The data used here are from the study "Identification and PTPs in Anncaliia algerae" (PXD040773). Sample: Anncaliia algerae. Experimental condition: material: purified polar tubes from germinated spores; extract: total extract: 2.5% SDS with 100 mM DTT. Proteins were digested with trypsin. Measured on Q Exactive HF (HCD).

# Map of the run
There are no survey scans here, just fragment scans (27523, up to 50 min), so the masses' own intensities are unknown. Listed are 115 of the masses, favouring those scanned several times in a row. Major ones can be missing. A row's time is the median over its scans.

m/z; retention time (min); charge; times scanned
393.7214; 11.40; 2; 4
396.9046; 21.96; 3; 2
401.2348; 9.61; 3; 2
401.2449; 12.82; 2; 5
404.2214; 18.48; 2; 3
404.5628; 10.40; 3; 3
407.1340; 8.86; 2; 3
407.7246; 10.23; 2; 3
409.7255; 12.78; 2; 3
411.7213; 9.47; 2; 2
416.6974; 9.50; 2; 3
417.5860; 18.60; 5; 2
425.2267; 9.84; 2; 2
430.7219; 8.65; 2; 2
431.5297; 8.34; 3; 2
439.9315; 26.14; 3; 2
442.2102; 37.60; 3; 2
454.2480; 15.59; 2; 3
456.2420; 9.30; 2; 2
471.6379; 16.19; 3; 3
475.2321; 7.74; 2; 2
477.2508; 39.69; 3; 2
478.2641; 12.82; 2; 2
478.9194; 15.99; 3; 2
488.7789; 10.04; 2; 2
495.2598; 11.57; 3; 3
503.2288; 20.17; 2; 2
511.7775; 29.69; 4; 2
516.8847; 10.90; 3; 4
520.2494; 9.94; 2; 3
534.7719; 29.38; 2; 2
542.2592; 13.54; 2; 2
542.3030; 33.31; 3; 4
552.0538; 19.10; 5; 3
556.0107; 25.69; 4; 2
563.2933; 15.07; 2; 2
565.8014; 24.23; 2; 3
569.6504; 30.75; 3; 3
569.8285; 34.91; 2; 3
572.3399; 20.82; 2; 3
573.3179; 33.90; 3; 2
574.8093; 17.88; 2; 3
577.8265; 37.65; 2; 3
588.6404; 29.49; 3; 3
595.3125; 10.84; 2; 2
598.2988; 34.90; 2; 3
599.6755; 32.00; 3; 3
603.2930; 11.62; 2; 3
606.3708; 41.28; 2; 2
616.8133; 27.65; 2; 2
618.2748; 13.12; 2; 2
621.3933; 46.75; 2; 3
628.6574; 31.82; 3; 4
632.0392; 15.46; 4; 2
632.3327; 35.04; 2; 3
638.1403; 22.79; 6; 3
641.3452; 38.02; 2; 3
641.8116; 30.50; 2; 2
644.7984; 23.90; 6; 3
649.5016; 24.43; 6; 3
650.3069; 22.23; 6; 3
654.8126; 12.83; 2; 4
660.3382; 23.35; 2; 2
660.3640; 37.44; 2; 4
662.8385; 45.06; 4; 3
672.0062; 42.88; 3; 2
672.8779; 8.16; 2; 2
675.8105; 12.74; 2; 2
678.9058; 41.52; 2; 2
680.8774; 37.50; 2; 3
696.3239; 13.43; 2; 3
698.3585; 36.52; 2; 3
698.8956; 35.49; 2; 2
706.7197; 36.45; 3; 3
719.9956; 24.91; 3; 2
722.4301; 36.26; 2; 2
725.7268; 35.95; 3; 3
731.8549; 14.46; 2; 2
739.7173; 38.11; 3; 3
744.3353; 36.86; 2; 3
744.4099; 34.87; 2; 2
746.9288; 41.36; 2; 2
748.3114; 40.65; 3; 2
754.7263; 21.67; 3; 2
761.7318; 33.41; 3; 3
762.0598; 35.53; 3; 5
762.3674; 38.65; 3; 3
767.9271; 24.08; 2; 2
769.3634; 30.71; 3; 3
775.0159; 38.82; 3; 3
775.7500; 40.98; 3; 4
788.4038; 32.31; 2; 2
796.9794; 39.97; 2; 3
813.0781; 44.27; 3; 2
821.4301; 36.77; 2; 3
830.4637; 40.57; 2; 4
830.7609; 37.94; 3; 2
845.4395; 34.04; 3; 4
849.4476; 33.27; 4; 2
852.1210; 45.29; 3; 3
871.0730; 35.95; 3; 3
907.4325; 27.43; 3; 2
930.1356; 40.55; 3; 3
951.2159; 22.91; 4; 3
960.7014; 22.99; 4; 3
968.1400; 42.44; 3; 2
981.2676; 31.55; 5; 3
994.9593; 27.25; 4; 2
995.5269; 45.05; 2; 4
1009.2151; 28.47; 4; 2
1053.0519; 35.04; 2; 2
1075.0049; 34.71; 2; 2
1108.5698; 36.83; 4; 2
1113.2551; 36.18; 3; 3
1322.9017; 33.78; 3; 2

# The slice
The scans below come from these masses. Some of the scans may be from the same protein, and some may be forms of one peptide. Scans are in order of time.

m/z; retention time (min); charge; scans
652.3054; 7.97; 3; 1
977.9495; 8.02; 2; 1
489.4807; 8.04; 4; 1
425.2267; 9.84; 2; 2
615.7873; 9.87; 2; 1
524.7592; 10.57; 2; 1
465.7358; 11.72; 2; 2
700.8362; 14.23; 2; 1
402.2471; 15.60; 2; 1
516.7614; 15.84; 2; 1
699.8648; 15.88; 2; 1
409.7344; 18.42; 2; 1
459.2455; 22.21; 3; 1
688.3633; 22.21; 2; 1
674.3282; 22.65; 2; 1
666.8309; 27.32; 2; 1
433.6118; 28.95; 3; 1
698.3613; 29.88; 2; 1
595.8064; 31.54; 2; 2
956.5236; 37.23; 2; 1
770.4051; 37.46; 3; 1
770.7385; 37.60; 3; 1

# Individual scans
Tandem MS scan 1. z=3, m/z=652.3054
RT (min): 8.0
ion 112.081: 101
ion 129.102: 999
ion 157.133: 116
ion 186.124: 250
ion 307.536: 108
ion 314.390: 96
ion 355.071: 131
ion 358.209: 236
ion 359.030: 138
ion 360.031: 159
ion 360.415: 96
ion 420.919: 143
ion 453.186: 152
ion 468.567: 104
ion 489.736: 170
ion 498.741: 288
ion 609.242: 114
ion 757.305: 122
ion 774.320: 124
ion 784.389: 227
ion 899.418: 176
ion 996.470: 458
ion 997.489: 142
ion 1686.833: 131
Explained peaks:
m/z 129.102: y1-18
m/z 996.470: y10
m/z 498.741: y10^2
m/z 186.124: internal GK
m/z 358.209: y4
m/z 784.389: y8
m/z 899.418: y9
m/z 489.736: y10-18^2
m/z 453.186: b5
m/z 774.320: b8
m/z 757.305: b8-17
m/z 609.242: b7-18
Hits:
* SGGNHSSFGKPDSTTHGGPK (0.90)

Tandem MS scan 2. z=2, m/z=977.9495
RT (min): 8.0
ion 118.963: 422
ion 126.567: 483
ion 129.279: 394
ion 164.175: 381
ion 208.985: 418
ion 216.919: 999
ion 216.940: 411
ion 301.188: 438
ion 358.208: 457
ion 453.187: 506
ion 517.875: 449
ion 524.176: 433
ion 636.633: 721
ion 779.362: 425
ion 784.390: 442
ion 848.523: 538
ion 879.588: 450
The same neutral mass as scan 1, in a different charge state and at about the same time. Recurring here: that scan's b5, y4 and y8.
Explained peaks:
m/z 453.187: b5
m/z 358.208: y4
m/z 784.390: y8
m/z 301.188: y3
Hits:
* SGGNHSSFGKPDSTTHGGPK (0.60)
* something else (0.40)

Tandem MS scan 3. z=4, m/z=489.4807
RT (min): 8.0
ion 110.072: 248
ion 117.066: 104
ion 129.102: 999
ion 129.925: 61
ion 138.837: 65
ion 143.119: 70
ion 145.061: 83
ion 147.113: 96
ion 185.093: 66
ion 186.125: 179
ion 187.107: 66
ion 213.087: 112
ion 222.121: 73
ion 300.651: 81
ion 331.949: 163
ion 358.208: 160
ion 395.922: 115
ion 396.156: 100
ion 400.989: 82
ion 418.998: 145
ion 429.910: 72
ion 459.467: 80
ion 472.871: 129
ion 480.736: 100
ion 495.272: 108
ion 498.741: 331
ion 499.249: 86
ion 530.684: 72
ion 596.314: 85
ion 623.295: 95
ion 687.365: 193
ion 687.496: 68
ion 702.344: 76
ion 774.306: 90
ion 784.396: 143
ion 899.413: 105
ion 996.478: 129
The same neutral mass as scan 1, at another charge and at about the same time. Recurring here: that scan's y4, y8, y9, y10 and y10^2.
Explained peaks:
m/z 129.102: y1-18
m/z 498.741: y10^2
m/z 110.072: imm(H)
m/z 358.208: y4
m/z 784.396: y8
m/z 996.478: y10
m/z 495.272: y5
m/z 899.413: y9
m/z 117.066: a2
m/z 147.113: y1
m/z 623.295: y19^3
m/z 596.314: y6
m/z 145.061: b2
Hits:
* SGGNHSSFGKPDSTTHGGPK (0.99)

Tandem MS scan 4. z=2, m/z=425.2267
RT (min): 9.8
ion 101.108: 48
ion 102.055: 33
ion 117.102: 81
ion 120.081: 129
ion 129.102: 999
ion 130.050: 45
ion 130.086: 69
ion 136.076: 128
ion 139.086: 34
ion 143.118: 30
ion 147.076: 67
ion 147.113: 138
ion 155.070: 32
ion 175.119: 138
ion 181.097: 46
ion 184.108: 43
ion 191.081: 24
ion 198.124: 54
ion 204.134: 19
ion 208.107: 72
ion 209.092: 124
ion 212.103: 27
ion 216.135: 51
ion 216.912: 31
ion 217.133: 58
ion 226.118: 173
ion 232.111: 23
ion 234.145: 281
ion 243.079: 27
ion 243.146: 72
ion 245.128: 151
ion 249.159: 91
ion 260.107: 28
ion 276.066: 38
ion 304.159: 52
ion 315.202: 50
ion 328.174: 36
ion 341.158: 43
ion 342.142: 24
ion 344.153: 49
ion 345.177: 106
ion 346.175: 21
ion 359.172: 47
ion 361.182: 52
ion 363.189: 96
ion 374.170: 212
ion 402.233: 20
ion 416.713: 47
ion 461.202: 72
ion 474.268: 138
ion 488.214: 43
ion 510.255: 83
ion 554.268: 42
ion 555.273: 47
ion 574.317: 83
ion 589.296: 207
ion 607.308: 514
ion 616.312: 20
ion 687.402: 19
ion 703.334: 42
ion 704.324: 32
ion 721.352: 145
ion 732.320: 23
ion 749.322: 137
Explained peaks:
m/z 129.102: y1-18
m/z 607.308: y5
m/z 234.145: y2
m/z 374.170: internal PFE
m/z 589.296: y5-18
m/z 226.118: b2-17
m/z 721.352: y6
m/z 147.113: y1
m/z 120.081: imm(F)
m/z 345.177: y3-18
m/z 363.189: y3
m/z 510.255: y4
m/z 461.202: internal PFES
m/z 243.146: b2
m/z 130.086: y1-17
m/z 361.182: y6^2
m/z 304.159: y5^2
m/z 216.135: y2-18
m/z 101.108: a1
m/z 359.172: internal NPF
m/z 416.713: precursor-17^2
m/z 488.214: internal NPFE
m/z 703.334: b6
m/z 102.055: imm(E)
m/z 704.324: y6-17
m/z 616.312: b5
Hits:
* KNPFESK (0.99)

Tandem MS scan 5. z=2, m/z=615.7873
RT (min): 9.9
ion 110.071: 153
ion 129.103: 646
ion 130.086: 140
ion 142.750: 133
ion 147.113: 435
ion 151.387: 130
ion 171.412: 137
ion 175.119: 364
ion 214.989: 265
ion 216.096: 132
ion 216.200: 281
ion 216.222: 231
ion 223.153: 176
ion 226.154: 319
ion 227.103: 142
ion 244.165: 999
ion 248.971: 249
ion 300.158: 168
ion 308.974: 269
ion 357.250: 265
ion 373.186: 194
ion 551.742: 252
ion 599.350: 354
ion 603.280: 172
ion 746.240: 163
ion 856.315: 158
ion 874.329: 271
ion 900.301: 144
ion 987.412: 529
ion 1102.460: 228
Explained peaks:
m/z 244.165: y2
m/z 129.103: y1-18
m/z 987.412: b8
m/z 147.113: y1
m/z 226.154: b2
m/z 874.329: b7
m/z 357.250: y3
m/z 551.742: y9^2
m/z 1102.460: y9
m/z 856.315: b7-18
m/z 227.103: internal PE
m/z 130.086: y1-17
Hits:
* KPEDC(+57.02)EDLPK (0.99)

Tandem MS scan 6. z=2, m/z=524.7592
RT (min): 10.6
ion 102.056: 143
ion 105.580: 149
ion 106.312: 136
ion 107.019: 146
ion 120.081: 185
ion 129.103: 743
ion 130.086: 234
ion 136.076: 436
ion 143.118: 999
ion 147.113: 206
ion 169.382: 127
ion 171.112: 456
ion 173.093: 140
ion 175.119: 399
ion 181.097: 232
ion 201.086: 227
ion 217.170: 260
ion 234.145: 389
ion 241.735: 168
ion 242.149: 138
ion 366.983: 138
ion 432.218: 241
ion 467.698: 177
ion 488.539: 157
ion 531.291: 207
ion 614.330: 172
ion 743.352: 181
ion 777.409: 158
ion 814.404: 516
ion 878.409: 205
Explained peaks:
m/z 143.118: a2
m/z 814.404: y8-64
m/z 171.112: b2
m/z 175.119: y1
m/z 432.218: y4
m/z 531.291: y5
m/z 878.409: y8
m/z 614.330: y6-64
m/z 102.056: imm(E)
m/z 242.149: b3
Hits:
* AVAEM(+15.99)VAADR (0.99)

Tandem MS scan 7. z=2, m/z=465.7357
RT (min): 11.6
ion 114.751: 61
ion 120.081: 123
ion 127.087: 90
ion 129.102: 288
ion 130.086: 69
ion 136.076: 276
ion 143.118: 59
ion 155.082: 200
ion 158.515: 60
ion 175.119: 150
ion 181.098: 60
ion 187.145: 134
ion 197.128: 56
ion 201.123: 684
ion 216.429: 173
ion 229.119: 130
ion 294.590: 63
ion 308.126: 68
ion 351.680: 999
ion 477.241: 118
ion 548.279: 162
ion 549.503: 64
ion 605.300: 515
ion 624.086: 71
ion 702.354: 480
Explained peaks:
m/z 351.680: y7^2
m/z 201.123: a2
m/z 605.300: y6
m/z 702.354: y7
m/z 155.082: internal PG
m/z 548.279: y5
m/z 175.119: y1
m/z 229.119: b2
m/z 477.241: y4
m/z 127.087: internal PG-28
Hits:
* DLPGANTSR (0.99)

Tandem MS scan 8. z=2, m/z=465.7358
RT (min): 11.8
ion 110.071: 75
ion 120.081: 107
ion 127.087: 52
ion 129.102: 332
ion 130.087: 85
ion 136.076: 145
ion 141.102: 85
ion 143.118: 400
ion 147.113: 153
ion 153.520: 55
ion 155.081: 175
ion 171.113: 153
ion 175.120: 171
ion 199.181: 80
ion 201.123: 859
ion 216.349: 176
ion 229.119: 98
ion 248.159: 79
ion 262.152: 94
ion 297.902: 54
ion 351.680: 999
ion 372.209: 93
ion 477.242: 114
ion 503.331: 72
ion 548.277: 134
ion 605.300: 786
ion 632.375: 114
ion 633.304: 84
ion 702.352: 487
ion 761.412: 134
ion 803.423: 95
Same precursor as scan 7 and at about the same time. Shared peaks include scan 7's b2, y1, y4, y5, y6, y7 and y7^2.
Explained peaks:
m/z 351.680: y7^2
m/z 201.123: a2
m/z 605.300: y6
m/z 702.352: y7
m/z 155.081: internal PG
m/z 175.120: y1
m/z 548.277: y5
m/z 477.242: y4
m/z 229.119: b2
m/z 262.152: y2
m/z 127.087: internal PG-28
Hits:
* DLPGANTSR (0.99)

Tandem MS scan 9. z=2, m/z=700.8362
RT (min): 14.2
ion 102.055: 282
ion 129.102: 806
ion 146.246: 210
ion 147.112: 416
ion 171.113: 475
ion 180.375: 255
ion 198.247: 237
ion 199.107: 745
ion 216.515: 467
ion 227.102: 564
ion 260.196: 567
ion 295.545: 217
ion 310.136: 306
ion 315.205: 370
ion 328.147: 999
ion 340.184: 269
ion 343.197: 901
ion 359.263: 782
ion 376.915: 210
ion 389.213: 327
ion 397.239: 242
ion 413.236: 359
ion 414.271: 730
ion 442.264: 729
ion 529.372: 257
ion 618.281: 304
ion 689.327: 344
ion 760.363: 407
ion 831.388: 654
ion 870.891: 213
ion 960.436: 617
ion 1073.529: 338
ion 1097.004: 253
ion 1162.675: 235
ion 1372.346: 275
Explained peaks:
m/z 328.147: b3
m/z 129.102: y1-18
m/z 199.107: b2
m/z 831.388: y9
m/z 960.436: y10
m/z 171.113: a2
m/z 147.112: y1
m/z 760.363: y8
m/z 689.327: y7
m/z 1073.529: y11
m/z 389.213: y4
m/z 310.136: b3-18
m/z 618.281: y6
m/z 102.055: imm(E)
m/z 340.184: internal PEI
Hits:
* TPEIEAAANDAGNK (0.99)

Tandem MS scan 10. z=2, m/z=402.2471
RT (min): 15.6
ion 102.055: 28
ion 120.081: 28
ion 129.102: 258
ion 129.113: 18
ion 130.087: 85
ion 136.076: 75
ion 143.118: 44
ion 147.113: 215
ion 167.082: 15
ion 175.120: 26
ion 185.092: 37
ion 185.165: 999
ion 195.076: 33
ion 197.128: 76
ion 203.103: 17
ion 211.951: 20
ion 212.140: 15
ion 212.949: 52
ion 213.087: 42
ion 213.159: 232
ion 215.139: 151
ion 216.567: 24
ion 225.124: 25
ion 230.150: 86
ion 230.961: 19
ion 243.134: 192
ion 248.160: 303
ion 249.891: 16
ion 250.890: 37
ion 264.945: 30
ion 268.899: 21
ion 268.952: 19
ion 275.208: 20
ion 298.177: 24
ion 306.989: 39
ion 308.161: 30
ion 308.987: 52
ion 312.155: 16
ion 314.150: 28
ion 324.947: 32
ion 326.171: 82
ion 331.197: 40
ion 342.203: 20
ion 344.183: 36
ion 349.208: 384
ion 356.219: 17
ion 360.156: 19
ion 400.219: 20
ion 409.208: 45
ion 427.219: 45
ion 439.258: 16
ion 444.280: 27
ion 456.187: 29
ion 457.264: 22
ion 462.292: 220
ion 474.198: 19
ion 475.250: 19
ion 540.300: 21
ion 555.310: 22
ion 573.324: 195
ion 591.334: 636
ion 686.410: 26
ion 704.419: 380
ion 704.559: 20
Explained peaks:
m/z 185.165: a2
m/z 591.334: y5
m/z 349.208: y3
m/z 704.419: y6
m/z 248.160: y2
m/z 129.102: y1-18
m/z 213.159: b2
m/z 462.292: y4
m/z 147.113: y1
m/z 573.324: y5-18
m/z 243.134: internal LE
m/z 215.139: internal IT
m/z 230.150: y2-18
m/z 130.087: y1-17
m/z 326.171: internal EIT-18
m/z 197.128: internal IT-18
m/z 331.197: y3-18
m/z 185.092: internal TT-18
m/z 344.183: internal EIT
m/z 102.055: imm(E)
m/z 444.280: y4-18
m/z 686.410: y6-18
m/z 225.124: internal LE-18
m/z 457.264: internal LEIT
m/z 342.203: b3
m/z 203.103: internal TT
m/z 356.219: internal LEI
Hits:
* VLEITTK (0.99)

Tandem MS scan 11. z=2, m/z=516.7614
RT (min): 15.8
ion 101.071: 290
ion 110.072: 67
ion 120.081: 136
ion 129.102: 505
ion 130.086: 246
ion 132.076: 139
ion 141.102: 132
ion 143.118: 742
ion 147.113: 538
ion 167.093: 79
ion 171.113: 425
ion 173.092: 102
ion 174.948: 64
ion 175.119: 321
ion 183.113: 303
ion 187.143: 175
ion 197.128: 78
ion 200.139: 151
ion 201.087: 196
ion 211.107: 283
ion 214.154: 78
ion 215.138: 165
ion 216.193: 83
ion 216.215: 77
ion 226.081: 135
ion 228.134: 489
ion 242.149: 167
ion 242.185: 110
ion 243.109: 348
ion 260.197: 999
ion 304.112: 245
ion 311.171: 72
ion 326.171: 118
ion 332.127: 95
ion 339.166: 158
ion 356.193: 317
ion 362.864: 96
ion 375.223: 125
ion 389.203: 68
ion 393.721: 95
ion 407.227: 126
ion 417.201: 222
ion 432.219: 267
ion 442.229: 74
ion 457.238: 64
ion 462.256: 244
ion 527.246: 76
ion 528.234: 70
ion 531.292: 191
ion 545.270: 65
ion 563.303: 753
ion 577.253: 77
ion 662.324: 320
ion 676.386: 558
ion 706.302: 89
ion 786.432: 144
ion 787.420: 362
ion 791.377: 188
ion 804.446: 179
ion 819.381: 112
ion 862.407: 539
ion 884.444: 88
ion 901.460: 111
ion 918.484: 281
Compared with scan 6, the neutral mass is about 16.00 Da lighter. The peaks in common include scan 6's b2, b3, y1, y4 and y5. Moved by the same mass: scan 6's y8 to 862.407.
Explained peaks:
m/z 143.118: a2
m/z 862.407: y8
m/z 171.113: b2
m/z 175.119: y1
m/z 662.324: y6
m/z 432.219: y4
m/z 531.292: y5
m/z 791.377: y7
m/z 242.149: b3
m/z 332.127: internal AEM
m/z 214.154: a3
Hits:
* AVAEMVAADR (0.99)

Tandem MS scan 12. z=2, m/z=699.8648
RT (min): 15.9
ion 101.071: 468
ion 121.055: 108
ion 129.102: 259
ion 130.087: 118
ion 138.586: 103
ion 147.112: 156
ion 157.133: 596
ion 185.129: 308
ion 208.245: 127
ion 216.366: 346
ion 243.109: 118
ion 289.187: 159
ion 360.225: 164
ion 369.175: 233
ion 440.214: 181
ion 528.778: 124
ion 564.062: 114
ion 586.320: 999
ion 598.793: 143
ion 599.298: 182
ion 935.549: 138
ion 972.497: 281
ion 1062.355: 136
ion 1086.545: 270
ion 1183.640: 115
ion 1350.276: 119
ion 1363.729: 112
Explained peaks:
m/z 586.320: y6
m/z 157.133: a2
m/z 101.071: imm(Q)
m/z 185.129: b2
m/z 972.497: y10
m/z 1086.545: y11
m/z 129.102: y1-18
m/z 369.175: internal PEAA
m/z 440.214: internal PEAAA
m/z 360.225: y4
m/z 289.187: y3
m/z 147.112: y1
m/z 243.109: internal QN
m/z 130.087: y1-17
Hits:
* ALQNGDTIPEAAAK (0.99)

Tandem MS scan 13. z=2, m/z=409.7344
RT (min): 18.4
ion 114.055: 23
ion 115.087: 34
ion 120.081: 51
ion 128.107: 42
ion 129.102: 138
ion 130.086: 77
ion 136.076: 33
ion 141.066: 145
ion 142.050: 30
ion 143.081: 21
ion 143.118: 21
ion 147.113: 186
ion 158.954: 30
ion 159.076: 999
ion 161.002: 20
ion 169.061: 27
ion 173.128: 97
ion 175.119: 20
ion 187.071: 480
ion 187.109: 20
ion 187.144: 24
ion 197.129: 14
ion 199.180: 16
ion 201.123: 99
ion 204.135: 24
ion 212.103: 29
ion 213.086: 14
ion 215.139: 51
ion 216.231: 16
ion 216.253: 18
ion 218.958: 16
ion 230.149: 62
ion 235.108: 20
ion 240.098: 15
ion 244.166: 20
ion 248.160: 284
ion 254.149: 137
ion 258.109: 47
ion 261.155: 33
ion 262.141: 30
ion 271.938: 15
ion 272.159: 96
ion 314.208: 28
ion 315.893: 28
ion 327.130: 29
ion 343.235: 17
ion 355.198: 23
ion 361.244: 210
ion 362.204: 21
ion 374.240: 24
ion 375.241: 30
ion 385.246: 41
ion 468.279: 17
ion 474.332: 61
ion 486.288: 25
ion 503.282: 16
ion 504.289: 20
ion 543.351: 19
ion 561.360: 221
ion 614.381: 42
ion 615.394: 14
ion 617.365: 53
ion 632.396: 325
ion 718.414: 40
Explained peaks:
m/z 159.076: a2
m/z 187.071: b2
m/z 632.396: y6
m/z 248.160: y2
m/z 561.360: y5
m/z 361.244: y3
m/z 147.113: y1
m/z 129.102: y1-18
m/z 254.149: internal ASI-18
m/z 201.123: internal SI
m/z 173.128: internal SI-28
m/z 272.159: internal ASI
m/z 130.086: y1-17
m/z 230.149: y2-18
m/z 474.332: y4
m/z 215.139: internal LT
m/z 258.109: b3
m/z 614.381: y6-18
m/z 385.246: internal ASIL
m/z 115.087: internal AA-28
m/z 327.130: b4-18
m/z 314.208: internal SIL
m/z 169.061: b2-18
m/z 187.144: internal LT-28
m/z 143.081: internal AA
m/z 543.351: y5-18
m/z 343.235: y3-18
m/z 240.098: b3-18
m/z 197.129: internal LT-18
Hits:
* DAASILTK (0.99)

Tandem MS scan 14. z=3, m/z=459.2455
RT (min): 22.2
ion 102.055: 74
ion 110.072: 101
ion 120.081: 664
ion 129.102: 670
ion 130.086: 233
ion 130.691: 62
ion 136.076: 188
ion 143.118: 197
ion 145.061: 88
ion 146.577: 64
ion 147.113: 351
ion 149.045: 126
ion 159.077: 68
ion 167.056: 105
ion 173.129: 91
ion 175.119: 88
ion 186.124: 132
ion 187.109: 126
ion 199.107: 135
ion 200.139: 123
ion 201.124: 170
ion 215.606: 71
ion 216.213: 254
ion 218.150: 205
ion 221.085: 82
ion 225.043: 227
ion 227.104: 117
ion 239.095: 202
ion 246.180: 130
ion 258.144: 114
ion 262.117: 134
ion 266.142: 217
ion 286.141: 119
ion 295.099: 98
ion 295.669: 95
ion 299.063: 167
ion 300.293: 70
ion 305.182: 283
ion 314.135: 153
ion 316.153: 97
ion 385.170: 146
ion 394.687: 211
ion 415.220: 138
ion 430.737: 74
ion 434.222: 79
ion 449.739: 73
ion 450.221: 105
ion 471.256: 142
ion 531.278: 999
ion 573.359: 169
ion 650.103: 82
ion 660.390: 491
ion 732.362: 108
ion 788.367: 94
Explained peaks:
m/z 531.278: y5
m/z 129.102: y1-18
m/z 120.081: imm(F)
m/z 147.113: y1
m/z 305.182: y3
m/z 130.086: y1-17
m/z 266.142: y5^2
m/z 218.150: y2
m/z 201.124: y2-17
m/z 314.135: internal PES
m/z 385.170: internal PESA
m/z 471.256: b5
m/z 186.124: b2
m/z 200.139: y2-18
m/z 286.141: internal DGI
m/z 732.362: b7
m/z 434.222: y4
m/z 102.055: imm(E)
Hits:
* GKDGIFNIPESAK (0.99)

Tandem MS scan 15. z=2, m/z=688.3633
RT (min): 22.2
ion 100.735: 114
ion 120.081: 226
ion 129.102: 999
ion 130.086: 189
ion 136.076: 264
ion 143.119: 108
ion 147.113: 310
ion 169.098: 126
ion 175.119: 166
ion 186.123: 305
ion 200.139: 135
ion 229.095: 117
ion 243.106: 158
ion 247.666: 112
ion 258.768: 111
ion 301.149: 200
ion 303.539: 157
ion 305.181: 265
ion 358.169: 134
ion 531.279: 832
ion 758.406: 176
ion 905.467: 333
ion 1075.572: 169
The same neutral mass as scan 14, at another charge and at about the same time. Shared peaks include that scan's b2, y1, y3 and y5.
Explained peaks:
m/z 129.102: y1-18
m/z 531.279: y5
m/z 905.467: y8
m/z 147.113: y1
m/z 186.123: b2
m/z 305.181: y3
m/z 120.081: imm(F)
m/z 301.149: b3
m/z 130.086: y1-17
m/z 758.406: y7
m/z 1075.572: y10
m/z 200.139: y2-18
m/z 358.169: b4
m/z 169.098: b2-17
Hits:
* GKDGIFNIPESAK (0.99)

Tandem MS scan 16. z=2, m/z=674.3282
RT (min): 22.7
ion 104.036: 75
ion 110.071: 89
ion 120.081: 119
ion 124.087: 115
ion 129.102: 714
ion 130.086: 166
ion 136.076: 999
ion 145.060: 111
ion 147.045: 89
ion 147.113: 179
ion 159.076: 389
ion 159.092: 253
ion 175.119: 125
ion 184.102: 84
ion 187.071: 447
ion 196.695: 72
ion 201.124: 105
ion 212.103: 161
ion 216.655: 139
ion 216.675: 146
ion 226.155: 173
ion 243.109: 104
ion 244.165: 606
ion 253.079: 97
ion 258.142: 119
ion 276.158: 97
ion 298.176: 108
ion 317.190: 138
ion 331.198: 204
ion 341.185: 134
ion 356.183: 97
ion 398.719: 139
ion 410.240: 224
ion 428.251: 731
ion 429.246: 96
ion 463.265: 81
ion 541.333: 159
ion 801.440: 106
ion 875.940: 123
Explained peaks:
m/z 428.251: y4
m/z 129.102: y1-18
m/z 244.165: y2
m/z 187.071: b2
m/z 159.076: a2
m/z 410.240: y4-18
m/z 331.198: y3
m/z 147.113: y1
m/z 226.155: y2-18
m/z 130.086: y1-17
m/z 541.333: y5
m/z 298.176: internal LPS
Hits:
* DASGSEM(+15.99)LLPSPK (0.99)

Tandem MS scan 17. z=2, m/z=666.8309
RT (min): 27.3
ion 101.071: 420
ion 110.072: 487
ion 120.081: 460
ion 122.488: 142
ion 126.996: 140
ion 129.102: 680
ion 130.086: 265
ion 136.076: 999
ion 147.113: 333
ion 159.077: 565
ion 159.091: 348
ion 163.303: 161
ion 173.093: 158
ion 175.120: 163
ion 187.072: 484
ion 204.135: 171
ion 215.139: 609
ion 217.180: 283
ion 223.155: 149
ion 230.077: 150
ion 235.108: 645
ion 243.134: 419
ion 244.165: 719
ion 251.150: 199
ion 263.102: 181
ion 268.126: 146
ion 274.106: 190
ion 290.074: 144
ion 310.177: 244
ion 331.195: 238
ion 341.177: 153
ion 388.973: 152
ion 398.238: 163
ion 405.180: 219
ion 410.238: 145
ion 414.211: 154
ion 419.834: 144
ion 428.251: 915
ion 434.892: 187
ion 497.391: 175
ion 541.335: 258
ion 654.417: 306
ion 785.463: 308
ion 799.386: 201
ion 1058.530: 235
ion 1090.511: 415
Explained peaks:
m/z 428.251: y4
m/z 244.165: y2
m/z 129.102: y1-18
m/z 159.077: a2
m/z 187.072: b2
m/z 147.113: y1
m/z 785.463: y7
m/z 654.417: y6
m/z 130.086: y1-17
m/z 541.335: y5
m/z 331.195: y3
m/z 274.106: b3
m/z 410.238: y4-18
Hits:
* DASGSEMLLPSPK selected as M+1 (0.99)

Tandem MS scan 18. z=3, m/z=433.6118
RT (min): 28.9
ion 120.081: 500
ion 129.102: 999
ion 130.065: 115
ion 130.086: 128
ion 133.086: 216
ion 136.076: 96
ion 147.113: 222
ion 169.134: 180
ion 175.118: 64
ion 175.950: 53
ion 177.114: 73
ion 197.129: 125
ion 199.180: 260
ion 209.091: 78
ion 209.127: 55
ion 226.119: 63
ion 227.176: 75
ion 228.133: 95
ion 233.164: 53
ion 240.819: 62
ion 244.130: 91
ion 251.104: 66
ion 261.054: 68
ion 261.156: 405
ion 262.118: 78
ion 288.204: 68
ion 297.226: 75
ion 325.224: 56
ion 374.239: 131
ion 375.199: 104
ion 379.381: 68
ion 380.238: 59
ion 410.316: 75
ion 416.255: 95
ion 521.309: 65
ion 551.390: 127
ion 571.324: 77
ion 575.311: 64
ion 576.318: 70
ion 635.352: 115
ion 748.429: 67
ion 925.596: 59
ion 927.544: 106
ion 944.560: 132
Explained peaks:
m/z 129.102: y1-18
m/z 120.081: imm(F)
m/z 261.156: y2
m/z 199.180: a2
m/z 147.113: y1
m/z 169.134: b3-18^2
m/z 944.560: y8
m/z 374.239: y3
m/z 130.086: y1-17
m/z 551.390: b5
m/z 197.129: internal PV
m/z 635.352: y5
m/z 228.133: internal LN
m/z 244.130: y2-17
m/z 262.118: internal NF
m/z 571.324: internal PVLNF
m/z 227.176: b2
m/z 748.429: y6
m/z 521.309: y4
m/z 925.596: b8
m/z 325.224: internal KPV
Hits:
* LLKPVLNFINK (0.99)

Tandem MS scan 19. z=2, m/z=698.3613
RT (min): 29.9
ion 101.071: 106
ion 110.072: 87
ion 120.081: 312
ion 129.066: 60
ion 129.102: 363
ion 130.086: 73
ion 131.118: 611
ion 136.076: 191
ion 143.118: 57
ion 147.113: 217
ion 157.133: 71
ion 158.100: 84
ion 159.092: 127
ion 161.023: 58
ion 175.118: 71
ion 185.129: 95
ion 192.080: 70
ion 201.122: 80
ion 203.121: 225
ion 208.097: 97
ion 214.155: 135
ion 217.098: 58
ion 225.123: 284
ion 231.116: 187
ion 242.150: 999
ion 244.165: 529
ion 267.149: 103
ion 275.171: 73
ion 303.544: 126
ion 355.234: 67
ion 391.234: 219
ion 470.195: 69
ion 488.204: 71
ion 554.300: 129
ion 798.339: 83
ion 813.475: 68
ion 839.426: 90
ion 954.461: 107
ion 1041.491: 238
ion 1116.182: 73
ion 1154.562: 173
Explained peaks:
m/z 242.150: b2
m/z 244.165: y2
m/z 129.102: y1-18
m/z 120.081: imm(F)
m/z 225.123: b2-17
m/z 1041.491: y9
m/z 391.234: y3
m/z 147.113: y1
m/z 136.076: imm(Y)
m/z 1154.562: y10
m/z 214.155: a2
m/z 554.300: y4
m/z 954.461: y8
m/z 101.071: imm(Q)
m/z 839.426: y7
m/z 201.122: internal IS
m/z 130.086: y1-17
m/z 355.234: b3
Hits:
* LQISDGEVYFPK (0.99)

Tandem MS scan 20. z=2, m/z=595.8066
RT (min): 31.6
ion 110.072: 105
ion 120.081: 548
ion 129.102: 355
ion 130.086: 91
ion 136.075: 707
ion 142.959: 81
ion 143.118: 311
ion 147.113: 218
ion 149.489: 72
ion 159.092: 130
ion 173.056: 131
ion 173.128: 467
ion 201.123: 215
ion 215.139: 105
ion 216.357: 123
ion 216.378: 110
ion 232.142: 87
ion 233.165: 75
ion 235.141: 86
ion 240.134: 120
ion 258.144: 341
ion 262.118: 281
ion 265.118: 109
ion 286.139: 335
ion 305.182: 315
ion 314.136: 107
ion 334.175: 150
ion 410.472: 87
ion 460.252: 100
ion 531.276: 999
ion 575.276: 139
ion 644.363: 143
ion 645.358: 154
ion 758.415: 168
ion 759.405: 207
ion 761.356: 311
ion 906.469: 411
Compared with scan 15, the neutral mass is about 185.11 Da lighter. Shared peaks include that scan's y1, y3 and y5. Shifted by that mass: that scan's b4 to 173.056 (b2 here).
Explained peaks:
m/z 531.276: y5
m/z 120.081: imm(F)
m/z 129.102: y1-18
m/z 258.144: a3
m/z 286.139: b3
m/z 305.182: y3
m/z 262.118: internal FN
m/z 147.113: y1
m/z 201.123: y2-17
m/z 644.363: y6
m/z 173.056: b2
m/z 314.136: internal PES
m/z 130.086: y1-17
Hits:
* DGIFNIPESAK (0.99)

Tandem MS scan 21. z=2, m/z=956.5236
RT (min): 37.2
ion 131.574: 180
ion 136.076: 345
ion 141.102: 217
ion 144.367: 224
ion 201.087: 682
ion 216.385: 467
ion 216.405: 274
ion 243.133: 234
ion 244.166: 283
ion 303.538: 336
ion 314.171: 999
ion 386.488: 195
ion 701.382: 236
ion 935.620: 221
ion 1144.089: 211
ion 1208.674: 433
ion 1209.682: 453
Explained peaks:
m/z 314.171: b3
m/z 201.087: b2
m/z 1209.682: y12+i
m/z 1208.674: y12
m/z 136.076: imm(Y)
m/z 244.166: y2
m/z 243.133: internal EL
Hits:
* AELIYNPDGTPIAVLTPK (0.60)
* something else (0.40)

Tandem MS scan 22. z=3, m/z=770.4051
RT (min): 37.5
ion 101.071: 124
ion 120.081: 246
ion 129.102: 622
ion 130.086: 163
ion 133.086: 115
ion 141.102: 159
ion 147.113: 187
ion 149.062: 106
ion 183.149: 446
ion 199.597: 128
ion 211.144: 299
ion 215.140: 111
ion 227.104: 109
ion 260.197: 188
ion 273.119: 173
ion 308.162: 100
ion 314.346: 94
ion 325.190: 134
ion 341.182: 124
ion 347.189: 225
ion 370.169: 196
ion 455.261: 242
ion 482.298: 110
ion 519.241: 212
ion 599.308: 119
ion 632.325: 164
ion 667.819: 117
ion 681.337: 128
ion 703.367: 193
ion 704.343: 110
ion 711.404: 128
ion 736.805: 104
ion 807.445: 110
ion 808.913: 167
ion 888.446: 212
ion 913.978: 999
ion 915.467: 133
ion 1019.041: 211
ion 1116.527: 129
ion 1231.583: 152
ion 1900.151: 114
Explained peaks:
m/z 913.978: y18^2
m/z 129.102: y1-18
m/z 183.149: internal PL-28
m/z 211.144: internal PL
m/z 347.189: y3
m/z 888.446: y9
m/z 519.241: y5
m/z 1019.041: y20^2
m/z 370.169: b4
m/z 703.367: y7
m/z 147.113: y1
m/z 273.119: b3
m/z 808.913: y16^2
m/z 632.325: y6
m/z 130.086: y1-17
m/z 1231.583: y12
Hits:
* ASNPLPLGSLKDEVNAALGDAEK (0.99)

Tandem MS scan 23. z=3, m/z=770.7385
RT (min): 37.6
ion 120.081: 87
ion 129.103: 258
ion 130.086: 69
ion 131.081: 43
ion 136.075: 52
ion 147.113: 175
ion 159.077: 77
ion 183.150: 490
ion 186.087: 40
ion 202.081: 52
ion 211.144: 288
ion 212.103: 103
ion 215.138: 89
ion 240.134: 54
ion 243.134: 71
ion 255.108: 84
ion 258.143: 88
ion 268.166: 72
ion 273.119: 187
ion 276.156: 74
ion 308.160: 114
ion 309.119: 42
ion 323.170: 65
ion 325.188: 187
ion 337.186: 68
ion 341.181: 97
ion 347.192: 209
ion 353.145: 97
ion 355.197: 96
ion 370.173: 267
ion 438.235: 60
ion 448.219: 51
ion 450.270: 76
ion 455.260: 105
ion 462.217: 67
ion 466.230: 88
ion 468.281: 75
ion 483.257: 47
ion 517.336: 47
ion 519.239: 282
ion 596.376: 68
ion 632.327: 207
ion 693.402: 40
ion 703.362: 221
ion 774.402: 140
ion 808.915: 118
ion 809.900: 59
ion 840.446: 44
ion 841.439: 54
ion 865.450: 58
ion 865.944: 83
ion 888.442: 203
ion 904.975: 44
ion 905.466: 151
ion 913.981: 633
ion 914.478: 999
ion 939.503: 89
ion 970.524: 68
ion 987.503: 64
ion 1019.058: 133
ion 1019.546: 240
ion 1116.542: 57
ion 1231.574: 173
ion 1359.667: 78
Explained peaks:
m/z 914.478: y18^2+i
m/z 913.981: y18^2
m/z 183.150: internal PL-28
m/z 211.144: internal PL
m/z 519.239: y5
m/z 370.173: b4
m/z 129.103: y1-18
m/z 703.362: y7
m/z 347.192: y3
m/z 632.327: y6
m/z 888.442: y9
m/z 273.119: b3
m/z 325.188: internal NPL
m/z 147.113: y1
m/z 1231.574: y12
m/z 905.466: y18-17^2
m/z 774.402: y8
m/z 1019.058: y20^2
m/z 808.915: y16^2
m/z 455.260: a5
m/z 212.103: internal NP
m/z 353.145: b4-17
m/z 355.197: internal PLGS
m/z 258.143: y2-18
m/z 466.230: b5-17
m/z 255.108: b3-18
m/z 865.944: y17^2+i
m/z 1359.667: y13
m/z 159.077: b2
m/z 468.281: internal PLGSL
m/z 276.156: y2
m/z 268.166: internal PLG
m/z 130.086: y1-17
m/z 970.524: y19^2
m/z 596.376: internal PLGSLK
m/z 462.217: y4
m/z 987.503: y10
m/z 865.450: y17^2
m/z 1116.542: y11
m/z 202.081: internal SN
m/z 483.257: b5
m/z 904.975: y18-18^2
m/z 131.081: a2
m/z 186.087: internal NA
m/z 693.402: b7
Hits:
* ASNPLPLGSLKDEVNAALGDAEK selected as M+1 (0.99)

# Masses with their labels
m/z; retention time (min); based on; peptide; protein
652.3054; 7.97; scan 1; SGGNHSSFGKPDSTTHGGPK; Bromo domain-containing protein (A0A059EYC7)
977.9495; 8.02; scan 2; SGGNHSSFGKPDSTTHGGPK (uncertain); Bromo domain-containing protein (A0A059EYC7), if the peptide is right
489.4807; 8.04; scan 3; SGGNHSSFGKPDSTTHGGPK; Bromo domain-containing protein (A0A059EYC7)
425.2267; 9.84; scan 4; KNPFESK; Bromo domain-containing protein (A0A059EYC7)
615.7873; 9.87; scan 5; KPEDC(+57.02)EDLPK; Bromo domain-containing protein (A0A059EYC7)
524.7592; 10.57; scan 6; AVAEM(+15.99)VAADR; Bromo domain-containing protein (A0A059EYC7)
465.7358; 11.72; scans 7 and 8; DLPGANTSR; Bromo domain-containing protein (A0A059EYC7)
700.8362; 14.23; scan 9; TPEIEAAANDAGNK; Bromo domain-containing protein (A0A059EYC7)
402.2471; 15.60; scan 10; VLEITTK; Bromo domain-containing protein (A0A059EYC7)
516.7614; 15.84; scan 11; AVAEMVAADR; Bromo domain-containing protein (A0A059EYC7)
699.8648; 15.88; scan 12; ALQNGDTIPEAAAK; Bromo domain-containing protein (A0A059EYC7)
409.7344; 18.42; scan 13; DAASILTK; Bromo domain-containing protein (A0A059EYC7)
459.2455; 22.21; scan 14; GKDGIFNIPESAK; Bromo domain-containing protein (A0A059EYC7)
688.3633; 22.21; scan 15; GKDGIFNIPESAK; Bromo domain-containing protein (A0A059EYC7)
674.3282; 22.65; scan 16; DASGSEM(+15.99)LLPSPK; Bromo domain-containing protein (A0A059EYC7)
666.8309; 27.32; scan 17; DASGSEMLLPSPK selected as M+1; Bromo domain-containing protein (A0A059EYC7)
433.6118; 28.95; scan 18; LLKPVLNFINK; Bromo domain-containing protein (A0A059EYC7)
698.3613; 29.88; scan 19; LQISDGEVYFPK; Bromo domain-containing protein (A0A059EYC7)
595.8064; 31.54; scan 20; DGIFNIPESAK; Bromo domain-containing protein (A0A059EYC7)
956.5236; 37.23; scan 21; AELIYNPDGTPIAVLTPK (uncertain); Bromo domain-containing protein (A0A059EYC7), if the peptide is right
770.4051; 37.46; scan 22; ASNPLPLGSLKDEVNAALGDAEK; Bromo domain-containing protein (A0A059EYC7)
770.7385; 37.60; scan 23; ASNPLPLGSLKDEVNAALGDAEK selected as M+1; Bromo domain-containing protein (A0A059EYC7)

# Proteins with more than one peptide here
- Scans 1, 3, 4, 5, 6, 7, 8, 9, 10, 11, 12, 13, 14, 15, 16, 17, 18, 19, 20, 22 and 23: 15 peptides of Bromo domain-containing protein (H312_02738, A0A059EYC7). These scans cover residues 30-38, 62-81, 95-127, 310-323, 537-550, 702-714, 716-727, 765-777, 818-828, 835-844, 936-950 and 969-975 of its 1156 residues. Scans 2 and 21 may belong here too.